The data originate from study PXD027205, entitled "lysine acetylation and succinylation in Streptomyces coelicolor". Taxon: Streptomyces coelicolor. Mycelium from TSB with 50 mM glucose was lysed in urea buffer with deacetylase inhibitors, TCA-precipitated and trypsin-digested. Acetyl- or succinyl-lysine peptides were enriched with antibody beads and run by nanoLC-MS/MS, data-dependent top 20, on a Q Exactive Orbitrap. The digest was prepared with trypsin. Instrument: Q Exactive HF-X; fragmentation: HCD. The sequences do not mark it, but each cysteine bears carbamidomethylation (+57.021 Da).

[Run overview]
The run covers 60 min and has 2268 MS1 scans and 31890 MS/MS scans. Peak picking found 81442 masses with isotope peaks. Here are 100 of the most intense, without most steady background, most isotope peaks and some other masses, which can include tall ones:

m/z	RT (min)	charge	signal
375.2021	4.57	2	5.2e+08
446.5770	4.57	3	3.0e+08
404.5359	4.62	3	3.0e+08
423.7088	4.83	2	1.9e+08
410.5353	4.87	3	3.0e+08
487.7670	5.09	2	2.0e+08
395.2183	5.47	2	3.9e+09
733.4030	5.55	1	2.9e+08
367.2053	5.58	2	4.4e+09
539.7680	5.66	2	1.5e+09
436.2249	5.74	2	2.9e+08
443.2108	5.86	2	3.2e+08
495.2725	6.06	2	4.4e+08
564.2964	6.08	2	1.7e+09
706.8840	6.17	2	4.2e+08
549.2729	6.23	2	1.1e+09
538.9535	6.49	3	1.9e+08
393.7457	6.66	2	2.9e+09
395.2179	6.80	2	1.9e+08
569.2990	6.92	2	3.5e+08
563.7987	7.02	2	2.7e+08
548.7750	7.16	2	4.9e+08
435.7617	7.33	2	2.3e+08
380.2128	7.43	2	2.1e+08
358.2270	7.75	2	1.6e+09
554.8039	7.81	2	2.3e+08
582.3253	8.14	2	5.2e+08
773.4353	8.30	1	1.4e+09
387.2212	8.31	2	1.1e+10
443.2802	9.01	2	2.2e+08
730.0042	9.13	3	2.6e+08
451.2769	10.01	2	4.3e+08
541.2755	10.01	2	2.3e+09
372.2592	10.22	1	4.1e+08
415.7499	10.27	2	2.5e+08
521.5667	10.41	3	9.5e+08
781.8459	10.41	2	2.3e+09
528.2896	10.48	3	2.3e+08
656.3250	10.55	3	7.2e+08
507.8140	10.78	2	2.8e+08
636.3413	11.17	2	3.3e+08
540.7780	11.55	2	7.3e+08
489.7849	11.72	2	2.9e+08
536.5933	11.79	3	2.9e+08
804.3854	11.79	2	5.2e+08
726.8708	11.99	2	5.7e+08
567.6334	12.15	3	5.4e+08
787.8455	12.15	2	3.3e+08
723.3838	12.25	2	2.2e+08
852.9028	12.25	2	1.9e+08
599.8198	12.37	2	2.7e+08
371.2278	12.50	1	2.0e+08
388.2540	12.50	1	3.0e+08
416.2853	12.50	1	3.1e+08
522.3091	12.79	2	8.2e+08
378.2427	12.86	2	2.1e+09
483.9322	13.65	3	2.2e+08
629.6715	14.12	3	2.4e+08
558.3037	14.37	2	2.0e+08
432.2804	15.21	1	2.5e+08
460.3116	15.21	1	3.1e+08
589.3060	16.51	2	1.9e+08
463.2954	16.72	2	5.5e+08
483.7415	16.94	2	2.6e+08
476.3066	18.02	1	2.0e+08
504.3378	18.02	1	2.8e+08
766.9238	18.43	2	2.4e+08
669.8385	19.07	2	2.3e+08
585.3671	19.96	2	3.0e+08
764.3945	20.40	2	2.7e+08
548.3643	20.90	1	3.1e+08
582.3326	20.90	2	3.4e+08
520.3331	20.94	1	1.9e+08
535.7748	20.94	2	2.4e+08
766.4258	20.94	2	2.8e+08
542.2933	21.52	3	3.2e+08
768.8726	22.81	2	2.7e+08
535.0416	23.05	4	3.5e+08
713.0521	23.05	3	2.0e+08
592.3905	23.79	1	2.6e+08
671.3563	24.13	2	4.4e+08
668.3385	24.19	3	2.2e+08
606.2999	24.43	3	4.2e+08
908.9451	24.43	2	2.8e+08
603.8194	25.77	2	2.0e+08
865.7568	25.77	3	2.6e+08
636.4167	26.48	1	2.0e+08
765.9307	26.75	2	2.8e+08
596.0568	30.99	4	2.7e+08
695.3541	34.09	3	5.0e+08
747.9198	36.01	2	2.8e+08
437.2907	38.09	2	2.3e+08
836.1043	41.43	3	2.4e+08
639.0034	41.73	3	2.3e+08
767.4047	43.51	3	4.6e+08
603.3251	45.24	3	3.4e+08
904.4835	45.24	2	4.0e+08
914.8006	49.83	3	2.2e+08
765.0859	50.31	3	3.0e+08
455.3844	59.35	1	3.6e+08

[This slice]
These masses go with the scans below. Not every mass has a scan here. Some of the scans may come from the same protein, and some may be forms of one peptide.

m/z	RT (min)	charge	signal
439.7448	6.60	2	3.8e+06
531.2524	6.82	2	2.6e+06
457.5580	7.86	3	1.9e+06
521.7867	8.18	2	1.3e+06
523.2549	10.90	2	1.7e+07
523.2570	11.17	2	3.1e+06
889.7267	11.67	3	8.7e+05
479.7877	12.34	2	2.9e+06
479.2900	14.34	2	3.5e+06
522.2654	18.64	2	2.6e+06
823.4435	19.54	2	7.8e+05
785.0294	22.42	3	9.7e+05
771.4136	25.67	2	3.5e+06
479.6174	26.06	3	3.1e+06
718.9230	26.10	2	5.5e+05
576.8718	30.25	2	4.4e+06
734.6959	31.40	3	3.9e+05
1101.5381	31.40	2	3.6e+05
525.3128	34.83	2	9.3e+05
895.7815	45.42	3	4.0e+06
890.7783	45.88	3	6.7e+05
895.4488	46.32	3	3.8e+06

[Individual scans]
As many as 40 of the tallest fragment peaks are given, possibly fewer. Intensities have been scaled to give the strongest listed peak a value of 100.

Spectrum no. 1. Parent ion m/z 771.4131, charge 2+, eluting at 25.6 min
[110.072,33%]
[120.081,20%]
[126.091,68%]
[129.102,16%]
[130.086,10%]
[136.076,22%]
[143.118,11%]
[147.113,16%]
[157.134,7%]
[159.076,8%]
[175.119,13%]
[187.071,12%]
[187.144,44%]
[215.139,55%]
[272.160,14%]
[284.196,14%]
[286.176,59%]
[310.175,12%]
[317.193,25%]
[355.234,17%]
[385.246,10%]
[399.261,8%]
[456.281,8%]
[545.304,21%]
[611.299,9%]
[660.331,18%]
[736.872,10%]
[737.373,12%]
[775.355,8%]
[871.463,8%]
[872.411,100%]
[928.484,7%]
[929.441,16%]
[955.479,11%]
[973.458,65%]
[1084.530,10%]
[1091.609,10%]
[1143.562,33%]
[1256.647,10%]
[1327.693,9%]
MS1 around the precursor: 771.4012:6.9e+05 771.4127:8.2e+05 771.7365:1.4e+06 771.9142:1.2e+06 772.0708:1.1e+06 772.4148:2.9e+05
Assignments:
175.119  y1 +R
317.193  y3 +AA
545.304  y5 +LD
660.331  y6 +D
775.355  y7 +D
872.411  y8 +P
973.458  y9 +T
1143.562  y10 +K[+42.0106]
1256.647  y11 +L
1327.693  y12 +A
215.139  b2 +TL
286.176  b3 +A
399.261  b4 +L
187.144  a2
159.076  internal DA-CO
187.071  internal DA
272.160  internal K[+42.0106]T
284.196  internal LK[+42.0106]
355.234  internal ALK[+42.0106]
385.246  internal LK[+42.0106]T
456.281  internal ALK[+42.0106]T
126.091  immonium K(ac)-NH3
143.118  immonium K(ac)
First choice: TLALK[+42.0106]TPDDLDAAR
ID confidence: firm
Protein: Malonyl CoA-acyl carrier protein transacylase (fabD, Q7AKN9)

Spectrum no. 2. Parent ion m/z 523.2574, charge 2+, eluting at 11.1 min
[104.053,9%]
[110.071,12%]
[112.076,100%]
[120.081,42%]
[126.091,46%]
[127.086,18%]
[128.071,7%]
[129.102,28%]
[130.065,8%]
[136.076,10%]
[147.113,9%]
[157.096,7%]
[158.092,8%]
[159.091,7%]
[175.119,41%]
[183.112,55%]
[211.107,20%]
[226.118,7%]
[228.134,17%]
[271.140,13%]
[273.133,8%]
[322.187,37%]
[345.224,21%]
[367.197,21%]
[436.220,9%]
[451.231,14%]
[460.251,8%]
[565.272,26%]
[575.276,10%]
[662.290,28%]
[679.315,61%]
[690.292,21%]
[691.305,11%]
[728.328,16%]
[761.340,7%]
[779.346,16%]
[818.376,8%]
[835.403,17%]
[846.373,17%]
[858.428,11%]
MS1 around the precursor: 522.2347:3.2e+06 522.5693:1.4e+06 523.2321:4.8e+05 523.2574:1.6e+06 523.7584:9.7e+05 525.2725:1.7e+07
Assignments:
147.113  y1 +K
436.220  y4 +SAM
565.272  y5 +E
728.328  y6 +Y
129.102  y1-H2O
679.315  b5-H2O
104.053  immonium M
120.081  immonium F
126.091  immonium K(ac)-NH3
136.076  immonium Y
First choice: FK[+42.0106]YESAMK
ID confidence: firm
Protein: Translation initiation factor IF-3 (infC, O88060)

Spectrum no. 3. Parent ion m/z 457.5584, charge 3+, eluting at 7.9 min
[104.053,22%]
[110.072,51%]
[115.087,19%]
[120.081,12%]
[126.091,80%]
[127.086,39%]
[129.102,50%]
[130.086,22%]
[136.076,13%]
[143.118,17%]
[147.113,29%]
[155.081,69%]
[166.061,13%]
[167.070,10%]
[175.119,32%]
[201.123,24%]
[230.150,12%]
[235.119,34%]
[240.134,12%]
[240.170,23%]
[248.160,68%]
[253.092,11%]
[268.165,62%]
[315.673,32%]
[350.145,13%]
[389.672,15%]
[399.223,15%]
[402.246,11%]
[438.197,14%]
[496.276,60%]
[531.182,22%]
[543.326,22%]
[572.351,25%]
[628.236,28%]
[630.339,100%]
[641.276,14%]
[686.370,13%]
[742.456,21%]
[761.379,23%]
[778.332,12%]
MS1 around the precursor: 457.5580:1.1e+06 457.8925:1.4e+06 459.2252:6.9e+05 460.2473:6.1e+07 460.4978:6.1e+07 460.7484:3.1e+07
Assignments:
147.113  y1 +K
248.160  y2 +T
641.276  y5 +DYD
778.332  y6 +H
389.672  y6++
438.197  y7++ +P
268.165  b2 +PK[+42.0106]
496.276  b4 +ID
129.102  y1-H2O
130.086  y1-NH3
230.150  y2-H2O
240.170  a2
350.145  internal DPH
399.223  internal K[+42.0106]ID
531.182  internal HDYD
628.236  internal PHDYD
110.072  immonium H
126.091  immonium K(ac)-NH3
136.076  immonium Y
143.118  immonium K(ac)
First choice: PK[+42.0106]IDPHDYDTK
ID confidence: firm
Protein: Translation initiation factor IF-3 (infC, O88060)

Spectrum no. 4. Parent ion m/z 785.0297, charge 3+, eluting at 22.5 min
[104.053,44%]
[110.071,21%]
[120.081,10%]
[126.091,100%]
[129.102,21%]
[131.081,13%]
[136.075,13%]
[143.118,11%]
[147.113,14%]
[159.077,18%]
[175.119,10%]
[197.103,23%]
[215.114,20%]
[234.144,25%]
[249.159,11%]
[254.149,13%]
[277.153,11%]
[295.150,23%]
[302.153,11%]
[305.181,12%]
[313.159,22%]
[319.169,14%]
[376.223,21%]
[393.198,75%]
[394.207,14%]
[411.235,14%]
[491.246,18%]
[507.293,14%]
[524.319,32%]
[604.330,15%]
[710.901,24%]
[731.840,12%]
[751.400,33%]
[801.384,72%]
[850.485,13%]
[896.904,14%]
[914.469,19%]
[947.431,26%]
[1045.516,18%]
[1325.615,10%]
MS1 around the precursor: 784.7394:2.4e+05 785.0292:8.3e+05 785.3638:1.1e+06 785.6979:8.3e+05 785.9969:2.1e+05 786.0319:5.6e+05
Assignments:
147.113  y1 +K
234.144  y2 +S
305.181  y3 +A
376.223  y4 +A
491.246  y5 +D
604.330  y6 +L
751.400  y7 +F
1325.615  y12
731.840  y13++ +H
896.904  y16++ +AMQ
947.431  y17++ +T
159.077  b2 +AS
129.102  y1-H2O
131.081  a2
104.053  immonium M
110.071  immonium H
120.081  immonium F
126.091  immonium K(ac)-NH3
143.118  immonium K(ac)
First choice: ASMK[+42.0106]TAMQHSCNNVFLDAASK
ID confidence: firm
Protein: Peptidoglycan D,D-transpeptidase PbpA (SCO4013, Q9ADP3)

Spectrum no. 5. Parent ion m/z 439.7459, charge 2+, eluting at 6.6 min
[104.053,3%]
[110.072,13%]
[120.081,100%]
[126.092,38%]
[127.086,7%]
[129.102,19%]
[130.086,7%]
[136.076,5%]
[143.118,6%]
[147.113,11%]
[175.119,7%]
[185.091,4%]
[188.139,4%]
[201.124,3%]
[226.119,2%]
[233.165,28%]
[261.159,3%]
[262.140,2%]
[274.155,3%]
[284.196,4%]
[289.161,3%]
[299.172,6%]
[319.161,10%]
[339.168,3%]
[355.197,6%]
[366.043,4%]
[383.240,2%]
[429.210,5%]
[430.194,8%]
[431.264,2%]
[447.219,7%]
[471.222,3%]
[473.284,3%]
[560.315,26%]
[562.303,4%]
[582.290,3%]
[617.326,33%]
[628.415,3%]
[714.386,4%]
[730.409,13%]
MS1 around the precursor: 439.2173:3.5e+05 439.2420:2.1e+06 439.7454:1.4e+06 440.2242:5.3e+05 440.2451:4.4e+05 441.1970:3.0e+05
Assignments:
147.113  y1 +K
262.140  y2 +D
319.161  y3 +G
447.219  y4 +Q
617.326  y5 +K[+42.0106]
730.409  y6 +L
261.159  b2 +FL
431.264  b3 +K[+42.0106]
129.102  y1-H2O
130.086  y1-NH3
429.210  y4-H2O
430.194  y4-NH3
233.165  a2
284.196  internal LK[+42.0106]
299.172  internal K[+42.0106]Q
471.222  internal K[+42.0106]QGD
120.081  immonium F
126.092  immonium K(ac)-NH3
143.118  immonium K(ac)
First choice: FLK[+42.0106]QGDK selected as M+1
ID confidence: firm
Protein: Translation initiation factor IF-3 (infC, O88060)

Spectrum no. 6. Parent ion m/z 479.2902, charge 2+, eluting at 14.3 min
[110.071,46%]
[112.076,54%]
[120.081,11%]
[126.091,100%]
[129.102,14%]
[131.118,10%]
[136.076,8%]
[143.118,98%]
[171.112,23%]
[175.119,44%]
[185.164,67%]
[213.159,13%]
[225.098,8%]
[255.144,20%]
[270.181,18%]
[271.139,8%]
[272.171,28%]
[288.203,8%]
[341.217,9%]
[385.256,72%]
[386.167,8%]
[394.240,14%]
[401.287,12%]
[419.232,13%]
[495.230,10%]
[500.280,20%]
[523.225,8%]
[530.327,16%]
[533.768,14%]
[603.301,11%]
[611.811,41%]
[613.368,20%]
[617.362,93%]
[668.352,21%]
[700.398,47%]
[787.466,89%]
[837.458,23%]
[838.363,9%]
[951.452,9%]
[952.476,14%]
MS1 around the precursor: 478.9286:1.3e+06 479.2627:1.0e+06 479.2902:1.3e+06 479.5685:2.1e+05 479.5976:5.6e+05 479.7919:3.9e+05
Assignments:
175.119  y1 +R
288.203  y2 +L
401.287  y3 +L
530.327  y4 +E
617.362  y5 +S
787.466  y6 +K[+42.0106]
394.240  y6++
171.112  b2 +AV
341.217  b3 +K[+42.0106]
143.118  a2
126.091  immonium K(ac)-NH3
First choice: AVK[+42.0106]SELLR
ID confidence: firm
Protein: YlxR domain-containing protein (SCO5705, Q9KYR0)

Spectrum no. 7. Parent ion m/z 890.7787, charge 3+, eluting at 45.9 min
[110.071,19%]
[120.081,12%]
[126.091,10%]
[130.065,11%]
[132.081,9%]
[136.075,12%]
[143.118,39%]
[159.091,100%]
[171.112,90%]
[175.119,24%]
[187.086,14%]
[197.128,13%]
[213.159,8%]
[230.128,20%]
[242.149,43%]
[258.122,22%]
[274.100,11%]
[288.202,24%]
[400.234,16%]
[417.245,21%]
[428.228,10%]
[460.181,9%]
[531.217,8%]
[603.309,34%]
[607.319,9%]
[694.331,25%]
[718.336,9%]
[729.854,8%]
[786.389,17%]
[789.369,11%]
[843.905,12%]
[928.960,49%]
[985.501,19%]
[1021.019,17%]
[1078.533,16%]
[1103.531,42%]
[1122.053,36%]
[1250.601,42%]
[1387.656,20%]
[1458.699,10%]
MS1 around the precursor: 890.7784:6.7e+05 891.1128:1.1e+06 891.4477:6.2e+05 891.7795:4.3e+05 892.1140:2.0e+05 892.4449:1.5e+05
Assignments:
175.119  y1 +R
288.202  y2 +I
417.245  y3 +E
603.309  y5 +AD
718.336  y6 +D
789.369  y7 +A
1103.531  y10 +GTK[+27.9949]
1250.601  y11 +F
1387.656  y12 +H
694.331  y12++
1458.699  y13 +A
729.854  y13++
786.389  y14++ +L
843.905  y15++ +D
928.960  y17++ +GL
985.501  y18++ +I
1021.019  y19++ +A
1078.533  y20++ +D
1122.053  y21++ +S
171.112  b2 +VA
242.149  b3 +A
428.228  b4 +W
143.118  a2
400.234  a4
230.128  internal AW-CO
258.122  internal AW
460.181  internal AWSD
110.071  immonium H
120.081  immonium F
159.091  immonium W
First choice: VAAWSDAIGLDLAHFGTK[+27.9949]ADADEIR
ID confidence: tentative
Runners-up: VAAWSDAIGLDLAHFGT[+27.9949]KADADEIR (speculative)
The site of the modification is ambiguous.
Protein: Malonyl CoA-acyl carrier protein transacylase (fabD, Q7AKN9), if the peptide is right

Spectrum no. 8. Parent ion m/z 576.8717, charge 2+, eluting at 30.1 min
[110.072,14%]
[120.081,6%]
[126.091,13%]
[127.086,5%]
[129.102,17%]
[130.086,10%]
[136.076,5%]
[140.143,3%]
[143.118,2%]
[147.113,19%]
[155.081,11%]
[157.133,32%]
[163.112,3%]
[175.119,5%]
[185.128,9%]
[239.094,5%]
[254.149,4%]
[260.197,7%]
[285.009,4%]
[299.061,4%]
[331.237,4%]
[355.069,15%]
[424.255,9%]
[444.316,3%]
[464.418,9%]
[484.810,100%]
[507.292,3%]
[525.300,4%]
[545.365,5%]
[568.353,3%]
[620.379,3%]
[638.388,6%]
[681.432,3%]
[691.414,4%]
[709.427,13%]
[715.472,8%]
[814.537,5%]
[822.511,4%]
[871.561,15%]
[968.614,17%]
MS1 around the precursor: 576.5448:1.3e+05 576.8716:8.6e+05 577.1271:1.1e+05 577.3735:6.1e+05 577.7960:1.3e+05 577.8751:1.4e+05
Assignments:
147.113  y1 +K
260.197  y2 +L
331.237  y3 +A
444.316  y4 +L
545.365  y5 +T
715.472  y6 +K[+42.0106]
814.537  y7 +V
871.561  y8 +G
968.614  y9 +P
484.810  y9++
185.128  b2 +AL
709.427  b7
822.511  b8 +L
129.102  y1-H2O
130.086  y1-NH3
691.414  b7-H2O
157.133  a2
681.432  a7
568.353  parent-NH3++
127.086  internal PG-CO
155.081  internal PG
254.149  internal PGV
424.255  internal PGVK[+42.0106]
525.300  internal PGVK[+42.0106]T
638.388  internal PGVK[+42.0106]TL
126.091  immonium K(ac)-NH3
143.118  immonium K(ac)
First choice: ALPGVK[+42.0106]TLALK
ID confidence: firm
Protein: Malonyl CoA-acyl carrier protein transacylase (fabD, Q7AKN9)

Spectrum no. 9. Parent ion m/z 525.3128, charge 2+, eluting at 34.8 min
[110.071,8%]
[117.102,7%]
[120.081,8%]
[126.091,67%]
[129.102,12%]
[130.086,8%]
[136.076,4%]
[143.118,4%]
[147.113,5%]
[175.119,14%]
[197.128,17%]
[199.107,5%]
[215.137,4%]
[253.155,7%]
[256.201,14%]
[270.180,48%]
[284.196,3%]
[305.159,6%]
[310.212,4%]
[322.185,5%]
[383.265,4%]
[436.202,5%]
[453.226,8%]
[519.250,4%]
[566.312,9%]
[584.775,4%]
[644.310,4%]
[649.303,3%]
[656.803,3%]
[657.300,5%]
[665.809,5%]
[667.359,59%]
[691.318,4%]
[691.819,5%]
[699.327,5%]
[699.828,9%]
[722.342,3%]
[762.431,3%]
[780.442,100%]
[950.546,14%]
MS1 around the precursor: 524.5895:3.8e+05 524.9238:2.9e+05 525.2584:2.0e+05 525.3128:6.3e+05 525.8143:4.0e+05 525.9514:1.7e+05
Assignments:
175.119  y1 +R
322.185  y2 +F
453.226  y3 +M
566.312  y4 +I
667.359  y5 +T
780.442  y6 +I
950.546  y7 +K[+42.0106]
270.180  b2 +VK[+42.0106]
383.265  b3 +I
305.159  y2-NH3
436.202  y3-NH3
762.431  y6-H2O
253.155  b2-NH3
197.128  internal IT-H2O
215.137  internal IT
256.201  internal K[+42.0106]I-CO
284.196  internal K[+42.0106]I
120.081  immonium F
126.091  immonium K(ac)-NH3
143.118  immonium K(ac)
First choice: VK[+42.0106]ITIMFR
ID confidence: firm
Protein: Translation initiation factor IF-3 (infC, O88060)

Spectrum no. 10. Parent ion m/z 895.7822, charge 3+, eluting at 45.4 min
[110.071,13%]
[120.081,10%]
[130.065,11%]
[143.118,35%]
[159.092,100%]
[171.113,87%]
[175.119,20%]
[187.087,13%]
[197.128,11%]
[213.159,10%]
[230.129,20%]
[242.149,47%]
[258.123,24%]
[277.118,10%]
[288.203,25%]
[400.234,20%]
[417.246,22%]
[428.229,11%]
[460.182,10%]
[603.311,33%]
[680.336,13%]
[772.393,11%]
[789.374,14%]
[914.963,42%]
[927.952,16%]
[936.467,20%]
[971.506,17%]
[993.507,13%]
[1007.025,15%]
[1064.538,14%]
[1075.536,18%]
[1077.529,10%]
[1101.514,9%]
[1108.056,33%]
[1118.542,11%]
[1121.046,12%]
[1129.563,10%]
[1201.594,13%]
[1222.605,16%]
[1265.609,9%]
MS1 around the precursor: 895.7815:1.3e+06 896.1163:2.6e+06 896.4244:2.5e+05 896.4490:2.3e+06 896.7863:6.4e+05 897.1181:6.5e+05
Assignments: none
First choice: none found

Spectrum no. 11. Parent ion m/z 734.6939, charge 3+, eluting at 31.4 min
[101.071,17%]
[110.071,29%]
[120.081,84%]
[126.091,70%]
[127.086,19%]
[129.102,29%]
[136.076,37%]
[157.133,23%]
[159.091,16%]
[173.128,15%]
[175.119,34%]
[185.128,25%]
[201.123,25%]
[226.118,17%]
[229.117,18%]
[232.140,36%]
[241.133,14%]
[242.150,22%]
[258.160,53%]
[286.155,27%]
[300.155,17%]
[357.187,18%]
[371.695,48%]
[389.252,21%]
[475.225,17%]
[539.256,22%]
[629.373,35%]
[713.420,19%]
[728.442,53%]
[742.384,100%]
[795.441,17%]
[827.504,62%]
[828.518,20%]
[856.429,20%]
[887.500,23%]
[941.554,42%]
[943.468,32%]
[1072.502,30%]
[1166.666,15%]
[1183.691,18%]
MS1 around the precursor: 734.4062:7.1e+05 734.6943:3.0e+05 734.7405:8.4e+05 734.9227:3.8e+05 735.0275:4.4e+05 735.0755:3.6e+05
Assignments:
175.119  y1 +R
232.140  y2 +G
475.225  y4 +QD
742.384  y6 +PK[+42.0106]
371.695  y6++
856.429  y7 +N
1072.502  y9 +ES
185.128  b2 +LA
157.133  a2
300.155  internal ADL
101.071  immonium Q
120.081  immonium F
126.091  immonium K(ac)-NH3
First choice: LAEDVADLGFVESNPK[+42.0106]QDGR
ID confidence: good
Protein: Translation initiation factor IF-3 (infC, O88060)

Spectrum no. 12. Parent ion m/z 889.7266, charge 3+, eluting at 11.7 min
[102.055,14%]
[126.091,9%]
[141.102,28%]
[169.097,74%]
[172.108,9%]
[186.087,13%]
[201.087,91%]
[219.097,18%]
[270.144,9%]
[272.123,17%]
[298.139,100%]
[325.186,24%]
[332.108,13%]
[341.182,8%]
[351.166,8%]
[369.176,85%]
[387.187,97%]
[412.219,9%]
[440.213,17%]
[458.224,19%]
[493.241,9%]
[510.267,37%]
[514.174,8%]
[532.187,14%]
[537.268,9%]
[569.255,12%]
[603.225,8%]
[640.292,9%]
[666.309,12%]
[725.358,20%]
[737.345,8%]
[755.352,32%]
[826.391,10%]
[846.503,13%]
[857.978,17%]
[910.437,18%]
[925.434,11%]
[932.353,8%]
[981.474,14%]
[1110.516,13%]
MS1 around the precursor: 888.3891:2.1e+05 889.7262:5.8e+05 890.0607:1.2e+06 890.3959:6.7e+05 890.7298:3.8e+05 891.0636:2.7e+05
Assignments:
219.097  y2 +EA
387.187  y4 +PA
458.224  y5 +A
755.352  y8 +PAE
826.391  y9 +A
186.087  b2 +AN
510.267  b5 +PGK[+42.0106]
725.358  b7 +SQ
910.437  b9 +NA
981.474  b10 +A
1110.516  b11 +E
201.087  y2-H2O
272.123  y3-H2O
369.176  y4-H2O
440.213  y5-H2O
569.255  y6-H2O
640.292  y7-H2O
737.345  y8-H2O
493.241  b5-NH3
141.102  internal AP-CO
169.097  internal AP
298.139  internal EAP
325.186  internal PGK[+42.0106]
332.108  internal TDD
412.219  internal PGK[+42.0106]S
537.268  internal PAEAPA
102.055  immonium E
126.091  immonium K(ac)-NH3
First choice: ANPGK[+42.0106]SQNAAETDDAEAEAPAEAPAEA
ID confidence: good
Protein: Translation initiation factor IF-3 (infC, O88060)

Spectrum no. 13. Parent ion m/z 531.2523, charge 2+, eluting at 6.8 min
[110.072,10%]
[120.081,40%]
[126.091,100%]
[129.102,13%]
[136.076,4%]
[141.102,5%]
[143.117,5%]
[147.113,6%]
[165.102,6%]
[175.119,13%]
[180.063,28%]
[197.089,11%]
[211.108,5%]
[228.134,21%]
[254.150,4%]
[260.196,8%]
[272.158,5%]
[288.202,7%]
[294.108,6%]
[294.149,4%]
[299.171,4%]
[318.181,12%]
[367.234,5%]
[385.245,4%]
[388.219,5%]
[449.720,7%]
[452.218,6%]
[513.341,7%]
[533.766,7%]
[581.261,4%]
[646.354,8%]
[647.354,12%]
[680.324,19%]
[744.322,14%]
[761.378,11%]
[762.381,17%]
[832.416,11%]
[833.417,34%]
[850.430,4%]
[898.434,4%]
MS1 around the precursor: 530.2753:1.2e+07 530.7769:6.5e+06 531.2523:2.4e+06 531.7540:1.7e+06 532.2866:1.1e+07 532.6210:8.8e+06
Against scan 2, the neutral mass is about 15.99 Da heavier. Recurring here: scan 2's y1. Shifted by that mass: scan 2's y4 to 452.218, y5 to 581.261, y6 to 744.322.
Assignments:
147.113  y1 +K
294.149  y2 +M[+15.9949]
452.218  y4 +SA
581.261  y5 +E
744.322  y6 +Y
318.181  b2 +FK[+42.0106]
129.102  y1-H2O
388.219  y4-CH4SO
680.324  y6-CH4SO
850.430  y7-CH4SO
120.081  immonium F
126.091  immonium K(ac)-NH3
136.076  immonium Y
143.117  immonium K(ac)
First choice: FK[+42.0106]YESAM[+15.9949]K
ID confidence: firm
Protein: Translation initiation factor IF-3 (infC, O88060)

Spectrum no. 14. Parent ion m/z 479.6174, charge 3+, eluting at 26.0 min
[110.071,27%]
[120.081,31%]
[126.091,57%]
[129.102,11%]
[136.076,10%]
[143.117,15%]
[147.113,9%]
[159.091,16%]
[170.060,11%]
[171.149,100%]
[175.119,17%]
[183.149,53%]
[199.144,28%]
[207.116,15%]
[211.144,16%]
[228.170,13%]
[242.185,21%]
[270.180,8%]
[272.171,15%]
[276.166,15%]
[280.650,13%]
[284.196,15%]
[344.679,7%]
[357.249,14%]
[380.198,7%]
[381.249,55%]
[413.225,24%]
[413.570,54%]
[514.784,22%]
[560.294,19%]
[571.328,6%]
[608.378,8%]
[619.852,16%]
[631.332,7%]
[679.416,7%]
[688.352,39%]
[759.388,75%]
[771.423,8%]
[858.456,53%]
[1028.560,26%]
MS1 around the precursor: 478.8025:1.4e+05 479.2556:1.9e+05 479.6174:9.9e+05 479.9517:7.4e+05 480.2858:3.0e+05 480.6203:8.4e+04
Assignments:
175.119  y1 +R
276.166  y2 +T
413.225  y3 +H
207.116  y3++
560.294  y4 +F
280.650  y4++
631.332  y5 +A
688.352  y6 +G
344.679  y6++
759.388  y7 +A
380.198  y7++
858.456  y8 +V
1028.560  y9 +K[+42.0106]
514.784  y9++
571.328  y10++ +L
619.852  y11++ +P
413.570  y11+++
199.144  b2 +VV
171.149  a2
183.149  internal PL-CO
211.144  internal PL
242.185  internal K[+42.0106]V-CO
270.180  internal K[+42.0106]V
284.196  internal LK[+42.0106]
381.249  internal PLK[+42.0106]
608.378  internal PLK[+42.0106]VAG
110.071  immonium H
120.081  immonium F
126.091  immonium K(ac)-NH3
143.117  immonium K(ac)
First choice: VVPLK[+42.0106]VAGAFHTR
ID confidence: firm
Protein: Malonyl CoA-acyl carrier protein transacylase (fabD, Q7AKN9)

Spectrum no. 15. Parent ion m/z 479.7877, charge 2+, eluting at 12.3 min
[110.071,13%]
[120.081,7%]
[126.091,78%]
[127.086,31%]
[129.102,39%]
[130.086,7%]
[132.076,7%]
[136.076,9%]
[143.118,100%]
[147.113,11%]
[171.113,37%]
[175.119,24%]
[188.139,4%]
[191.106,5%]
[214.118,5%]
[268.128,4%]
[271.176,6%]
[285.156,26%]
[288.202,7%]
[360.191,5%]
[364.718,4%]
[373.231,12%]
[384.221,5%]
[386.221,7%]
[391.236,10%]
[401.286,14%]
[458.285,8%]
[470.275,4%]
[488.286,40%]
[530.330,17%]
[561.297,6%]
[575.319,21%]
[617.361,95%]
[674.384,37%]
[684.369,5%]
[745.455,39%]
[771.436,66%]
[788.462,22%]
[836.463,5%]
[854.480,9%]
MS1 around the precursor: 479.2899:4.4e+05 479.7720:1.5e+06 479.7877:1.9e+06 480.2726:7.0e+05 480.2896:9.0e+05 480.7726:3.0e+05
Assignments:
175.119  y1 +R
288.202  y2 +L
401.286  y3 +L
530.330  y4 +E
617.361  y5 +S
171.113  b2 +AV
271.176  y2-NH3
143.118  a2
126.091  immonium K(ac)-NH3
First choice: AVK[+42.0106]SELLR selected as M+1
ID confidence: good
Protein: YlxR domain-containing protein (SCO5705, Q9KYR0)

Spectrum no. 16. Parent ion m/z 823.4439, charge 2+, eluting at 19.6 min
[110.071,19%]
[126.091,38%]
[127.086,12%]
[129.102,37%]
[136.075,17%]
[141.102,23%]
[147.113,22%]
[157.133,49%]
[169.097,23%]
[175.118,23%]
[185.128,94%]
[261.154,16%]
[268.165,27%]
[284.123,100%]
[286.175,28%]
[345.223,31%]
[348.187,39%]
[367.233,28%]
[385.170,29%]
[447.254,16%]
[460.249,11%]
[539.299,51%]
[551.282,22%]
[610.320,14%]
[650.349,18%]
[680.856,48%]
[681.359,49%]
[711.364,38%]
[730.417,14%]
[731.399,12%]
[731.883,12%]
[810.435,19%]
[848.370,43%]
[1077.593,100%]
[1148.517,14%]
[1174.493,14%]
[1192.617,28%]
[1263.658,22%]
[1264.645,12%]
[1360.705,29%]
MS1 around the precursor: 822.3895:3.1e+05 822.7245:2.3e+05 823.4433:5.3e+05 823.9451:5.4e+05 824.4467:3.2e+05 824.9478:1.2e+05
Assignments:
147.113  y1 +K
261.154  y2 +N
348.187  y3 +S
447.254  y4 +V
610.320  y5 +Y
711.364  y6 +T
810.435  y7 +V
1077.593  y9 +PK[+42.0106]
539.299  y9++
1192.617  y10 +D
1263.658  y11 +A
1360.705  y12 +P
680.856  y12++
185.128  b2 +AL
286.175  b3 +T
129.102  y1-H2O
268.165  b3-H2O
551.282  b6-H2O
157.133  a2
141.102  internal PA-CO
169.097  internal PA
284.123  internal PAD
367.233  internal PK[+42.0106]V
385.170  internal TPAD
650.349  internal PADPK[+42.0106]V
126.091  immonium K(ac)-NH3
136.075  immonium Y
681.359  y12++ iso1
First choice: ALTPADPK[+42.0106]VTYVSNK
ID confidence: firm
Protein: Malonyl CoA-acyl carrier protein transacylase (fabD, Q7AKN9)

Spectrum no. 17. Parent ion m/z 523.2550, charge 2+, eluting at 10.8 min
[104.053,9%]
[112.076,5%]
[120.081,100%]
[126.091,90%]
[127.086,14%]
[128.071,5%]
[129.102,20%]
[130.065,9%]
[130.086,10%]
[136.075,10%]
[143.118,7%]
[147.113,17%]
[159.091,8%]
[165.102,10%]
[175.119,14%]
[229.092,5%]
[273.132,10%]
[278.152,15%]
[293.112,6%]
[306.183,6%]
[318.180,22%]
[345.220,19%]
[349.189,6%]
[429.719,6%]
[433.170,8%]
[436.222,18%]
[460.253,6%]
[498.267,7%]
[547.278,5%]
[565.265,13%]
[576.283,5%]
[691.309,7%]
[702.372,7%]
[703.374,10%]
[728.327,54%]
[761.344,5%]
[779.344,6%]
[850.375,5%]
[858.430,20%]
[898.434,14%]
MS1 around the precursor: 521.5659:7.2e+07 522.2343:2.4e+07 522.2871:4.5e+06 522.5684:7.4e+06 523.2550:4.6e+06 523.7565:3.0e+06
The same precursor as scan 2 and at about the same time. Recurring here: scan 2's y1, y4, y5 and y6.
Assignments:
147.113  y1 +K
278.152  y2 +M
349.189  y3 +A
436.222  y4 +S
565.265  y5 +E
728.327  y6 +Y
898.434  y7 +K[+42.0106]
318.180  b2 +FK[+42.0106]
129.102  y1-H2O
130.086  y1-NH3
293.112  internal YE
104.053  immonium M
120.081  immonium F
126.091  immonium K(ac)-NH3
136.075  immonium Y
143.118  immonium K(ac)
First choice: FK[+42.0106]YESAMK
ID confidence: firm
Protein: Translation initiation factor IF-3 (infC, O88060)

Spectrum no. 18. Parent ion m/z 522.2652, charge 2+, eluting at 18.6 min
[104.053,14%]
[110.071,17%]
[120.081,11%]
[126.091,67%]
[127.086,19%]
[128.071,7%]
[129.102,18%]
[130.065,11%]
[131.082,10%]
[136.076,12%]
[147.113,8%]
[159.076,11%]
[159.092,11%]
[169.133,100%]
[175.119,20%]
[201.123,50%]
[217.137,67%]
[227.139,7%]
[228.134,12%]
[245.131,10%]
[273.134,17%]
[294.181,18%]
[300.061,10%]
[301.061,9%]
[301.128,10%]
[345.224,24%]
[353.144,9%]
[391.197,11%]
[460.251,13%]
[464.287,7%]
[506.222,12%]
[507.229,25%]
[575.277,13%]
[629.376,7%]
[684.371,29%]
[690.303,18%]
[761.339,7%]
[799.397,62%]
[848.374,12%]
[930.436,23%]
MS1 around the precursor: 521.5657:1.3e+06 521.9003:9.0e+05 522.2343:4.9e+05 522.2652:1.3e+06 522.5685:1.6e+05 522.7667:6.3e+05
Assignments:
147.113  y1 +K
294.181  y2 +F
464.287  y3 +K[+42.0106]
684.371  y5 +YG
799.397  y6 +D
930.436  y7 +M
245.131  b2 +LM
129.102  y1-H2O
391.197  y6-H2O++
217.137  a2
506.222  internal DYGK[+42.0106]
104.053  immonium M
120.081  immonium F
126.091  immonium K(ac)-NH3
136.076  immonium Y
First choice: LMDYGK[+42.0106]FK
ID confidence: good
Protein: Translation initiation factor IF-3 (infC, O88060)

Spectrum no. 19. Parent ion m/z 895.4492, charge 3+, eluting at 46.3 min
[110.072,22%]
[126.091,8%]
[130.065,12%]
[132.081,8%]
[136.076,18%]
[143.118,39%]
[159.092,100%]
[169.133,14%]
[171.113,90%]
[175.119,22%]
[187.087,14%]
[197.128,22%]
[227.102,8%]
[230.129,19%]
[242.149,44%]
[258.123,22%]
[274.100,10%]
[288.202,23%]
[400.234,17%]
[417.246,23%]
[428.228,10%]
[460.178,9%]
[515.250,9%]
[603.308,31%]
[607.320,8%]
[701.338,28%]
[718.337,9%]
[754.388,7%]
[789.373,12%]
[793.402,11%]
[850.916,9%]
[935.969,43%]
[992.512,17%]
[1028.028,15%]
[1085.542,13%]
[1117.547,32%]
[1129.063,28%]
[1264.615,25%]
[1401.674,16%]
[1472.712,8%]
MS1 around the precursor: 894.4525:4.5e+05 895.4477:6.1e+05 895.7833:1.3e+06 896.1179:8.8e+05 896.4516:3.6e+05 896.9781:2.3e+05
Assignments:
175.119  y1 +R
288.202  y2 +I
417.246  y3 +E
603.308  y5 +AD
718.337  y6 +D
789.373  y7 +A
1117.547  y10 +GTK[+42.0106]
1264.615  y11 +F
1401.674  y12 +H
1472.712  y13 +A
793.402  y14++ +L
850.916  y15++ +D
935.969  y17++ +GL
992.512  y18++ +I
1028.028  y19++ +A
1085.542  y20++ +D
1129.063  y21++ +S
171.113  b2 +VA
242.149  b3 +A
428.228  b4 +W
515.250  y4-NH3
143.118  a2
400.234  a4
230.129  internal AW-CO
258.123  internal AW
110.072  immonium H
126.091  immonium K(ac)-NH3
159.092  immonium W
First choice: VAAWSDAIGLDLAHFGTK[+42.0106]ADADEIR
ID confidence: firm
Protein: Malonyl CoA-acyl carrier protein transacylase (fabD, Q7AKN9)

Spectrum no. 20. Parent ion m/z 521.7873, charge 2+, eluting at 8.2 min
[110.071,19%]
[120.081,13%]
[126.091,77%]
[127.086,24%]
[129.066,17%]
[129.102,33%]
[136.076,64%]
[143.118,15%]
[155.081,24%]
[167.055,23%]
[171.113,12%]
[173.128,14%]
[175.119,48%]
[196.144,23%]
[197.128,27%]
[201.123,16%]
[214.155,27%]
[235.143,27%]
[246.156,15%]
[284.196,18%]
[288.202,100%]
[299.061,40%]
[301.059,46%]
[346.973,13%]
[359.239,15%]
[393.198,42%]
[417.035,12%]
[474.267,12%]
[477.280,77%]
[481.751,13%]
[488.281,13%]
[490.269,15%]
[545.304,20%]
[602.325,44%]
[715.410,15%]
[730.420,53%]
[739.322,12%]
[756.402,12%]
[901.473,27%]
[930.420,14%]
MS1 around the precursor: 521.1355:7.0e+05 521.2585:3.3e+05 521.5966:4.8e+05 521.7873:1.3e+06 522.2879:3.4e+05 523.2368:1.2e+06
Assignments:
171.113  y1-H2O
126.091  immonium K(ac)-NH3
143.118  immonium K(ac)
First choice: KADAKANPGK[+42.0106] selected as M+1
ID confidence: speculative
Runners-up: K[+42.0106]ADAKANPGK selected as M+1 (speculative); KADAK[+42.0106]ANPGK selected as M+1 (speculative)
The site of the modification is ambiguous.
Protein: Translation initiation factor IF-3 (infC, O88060), if the peptide is right

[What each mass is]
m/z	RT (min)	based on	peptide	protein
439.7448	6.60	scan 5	FLK[+42.0106]QGDK selected as M+1	infC
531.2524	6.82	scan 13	FK[+42.0106]YESAM[+15.9949]K	infC
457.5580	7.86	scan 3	PK[+42.0106]IDPHDYDTK	infC
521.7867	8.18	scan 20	KADAKANPGK[+42.0106] selected as M+1 (only a guess)	infC, if the peptide is right
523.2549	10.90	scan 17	FK[+42.0106]YESAMK	infC
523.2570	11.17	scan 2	FK[+42.0106]YESAMK	infC
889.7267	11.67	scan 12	ANPGK[+42.0106]SQNAAETDDAEAEAPAEAPAEA	infC
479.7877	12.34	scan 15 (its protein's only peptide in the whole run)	AVK[+42.0106]SELLR selected as M+1	YlxR domain-containing protein (Q9KYR0) (rests on one peptide)
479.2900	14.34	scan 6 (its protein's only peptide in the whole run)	AVK[+42.0106]SELLR	YlxR domain-containing protein (Q9KYR0) (rests on one peptide)
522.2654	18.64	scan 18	LMDYGK[+42.0106]FK	infC
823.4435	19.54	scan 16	ALTPADPK[+42.0106]VTYVSNK	fabD
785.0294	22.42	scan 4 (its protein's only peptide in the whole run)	ASMK[+42.0106]TAMQHSCNNVFLDAASK	Peptidoglycan D,D-transpeptidase PbpA (Q9ADP3) (rests on one peptide)
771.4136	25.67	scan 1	TLALK[+42.0106]TPDDLDAAR	fabD
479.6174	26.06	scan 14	VVPLK[+42.0106]VAGAFHTR	fabD
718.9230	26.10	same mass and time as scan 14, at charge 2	VVPLK[+42.0106]VAGAFHTR	fabD
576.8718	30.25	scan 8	ALPGVK[+42.0106]TLALK	fabD
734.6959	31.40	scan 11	LAEDVADLGFVESNPK[+42.0106]QDGR	infC
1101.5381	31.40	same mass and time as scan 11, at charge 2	LAEDVADLGFVESNPK[+42.0106]QDGR	infC
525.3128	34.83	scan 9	VK[+42.0106]ITIMFR	infC
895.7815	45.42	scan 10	unknown	-
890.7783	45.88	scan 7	VAAWSDAIGLDLAHFGTK[+27.9949]ADADEIR (uncertain)	fabD, if the peptide is right
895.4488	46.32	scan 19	VAAWSDAIGLDLAHFGTK[+42.0106]ADADEIR	fabD

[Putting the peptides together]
- Scans 1, 8, 14, 16 and 19: 5 peptides of Malonyl CoA-acyl carrier protein transacylase (fabD, Q7AKN9). These scans cover residues 30-54, 191-203, 218-232 and 288-307 of its 316 residues. Scan 7 may belong here too.
- Scans 2, 3, 5, 9, 11, 12, 13, 17 and 18: 7 peptides of Translation initiation factor IF-3 (infC, O88060). These scans cover residues 59-72, 92-102, 109-123, 140-159 and 191-217 of its 217 residues. Scan 20 may belong here too.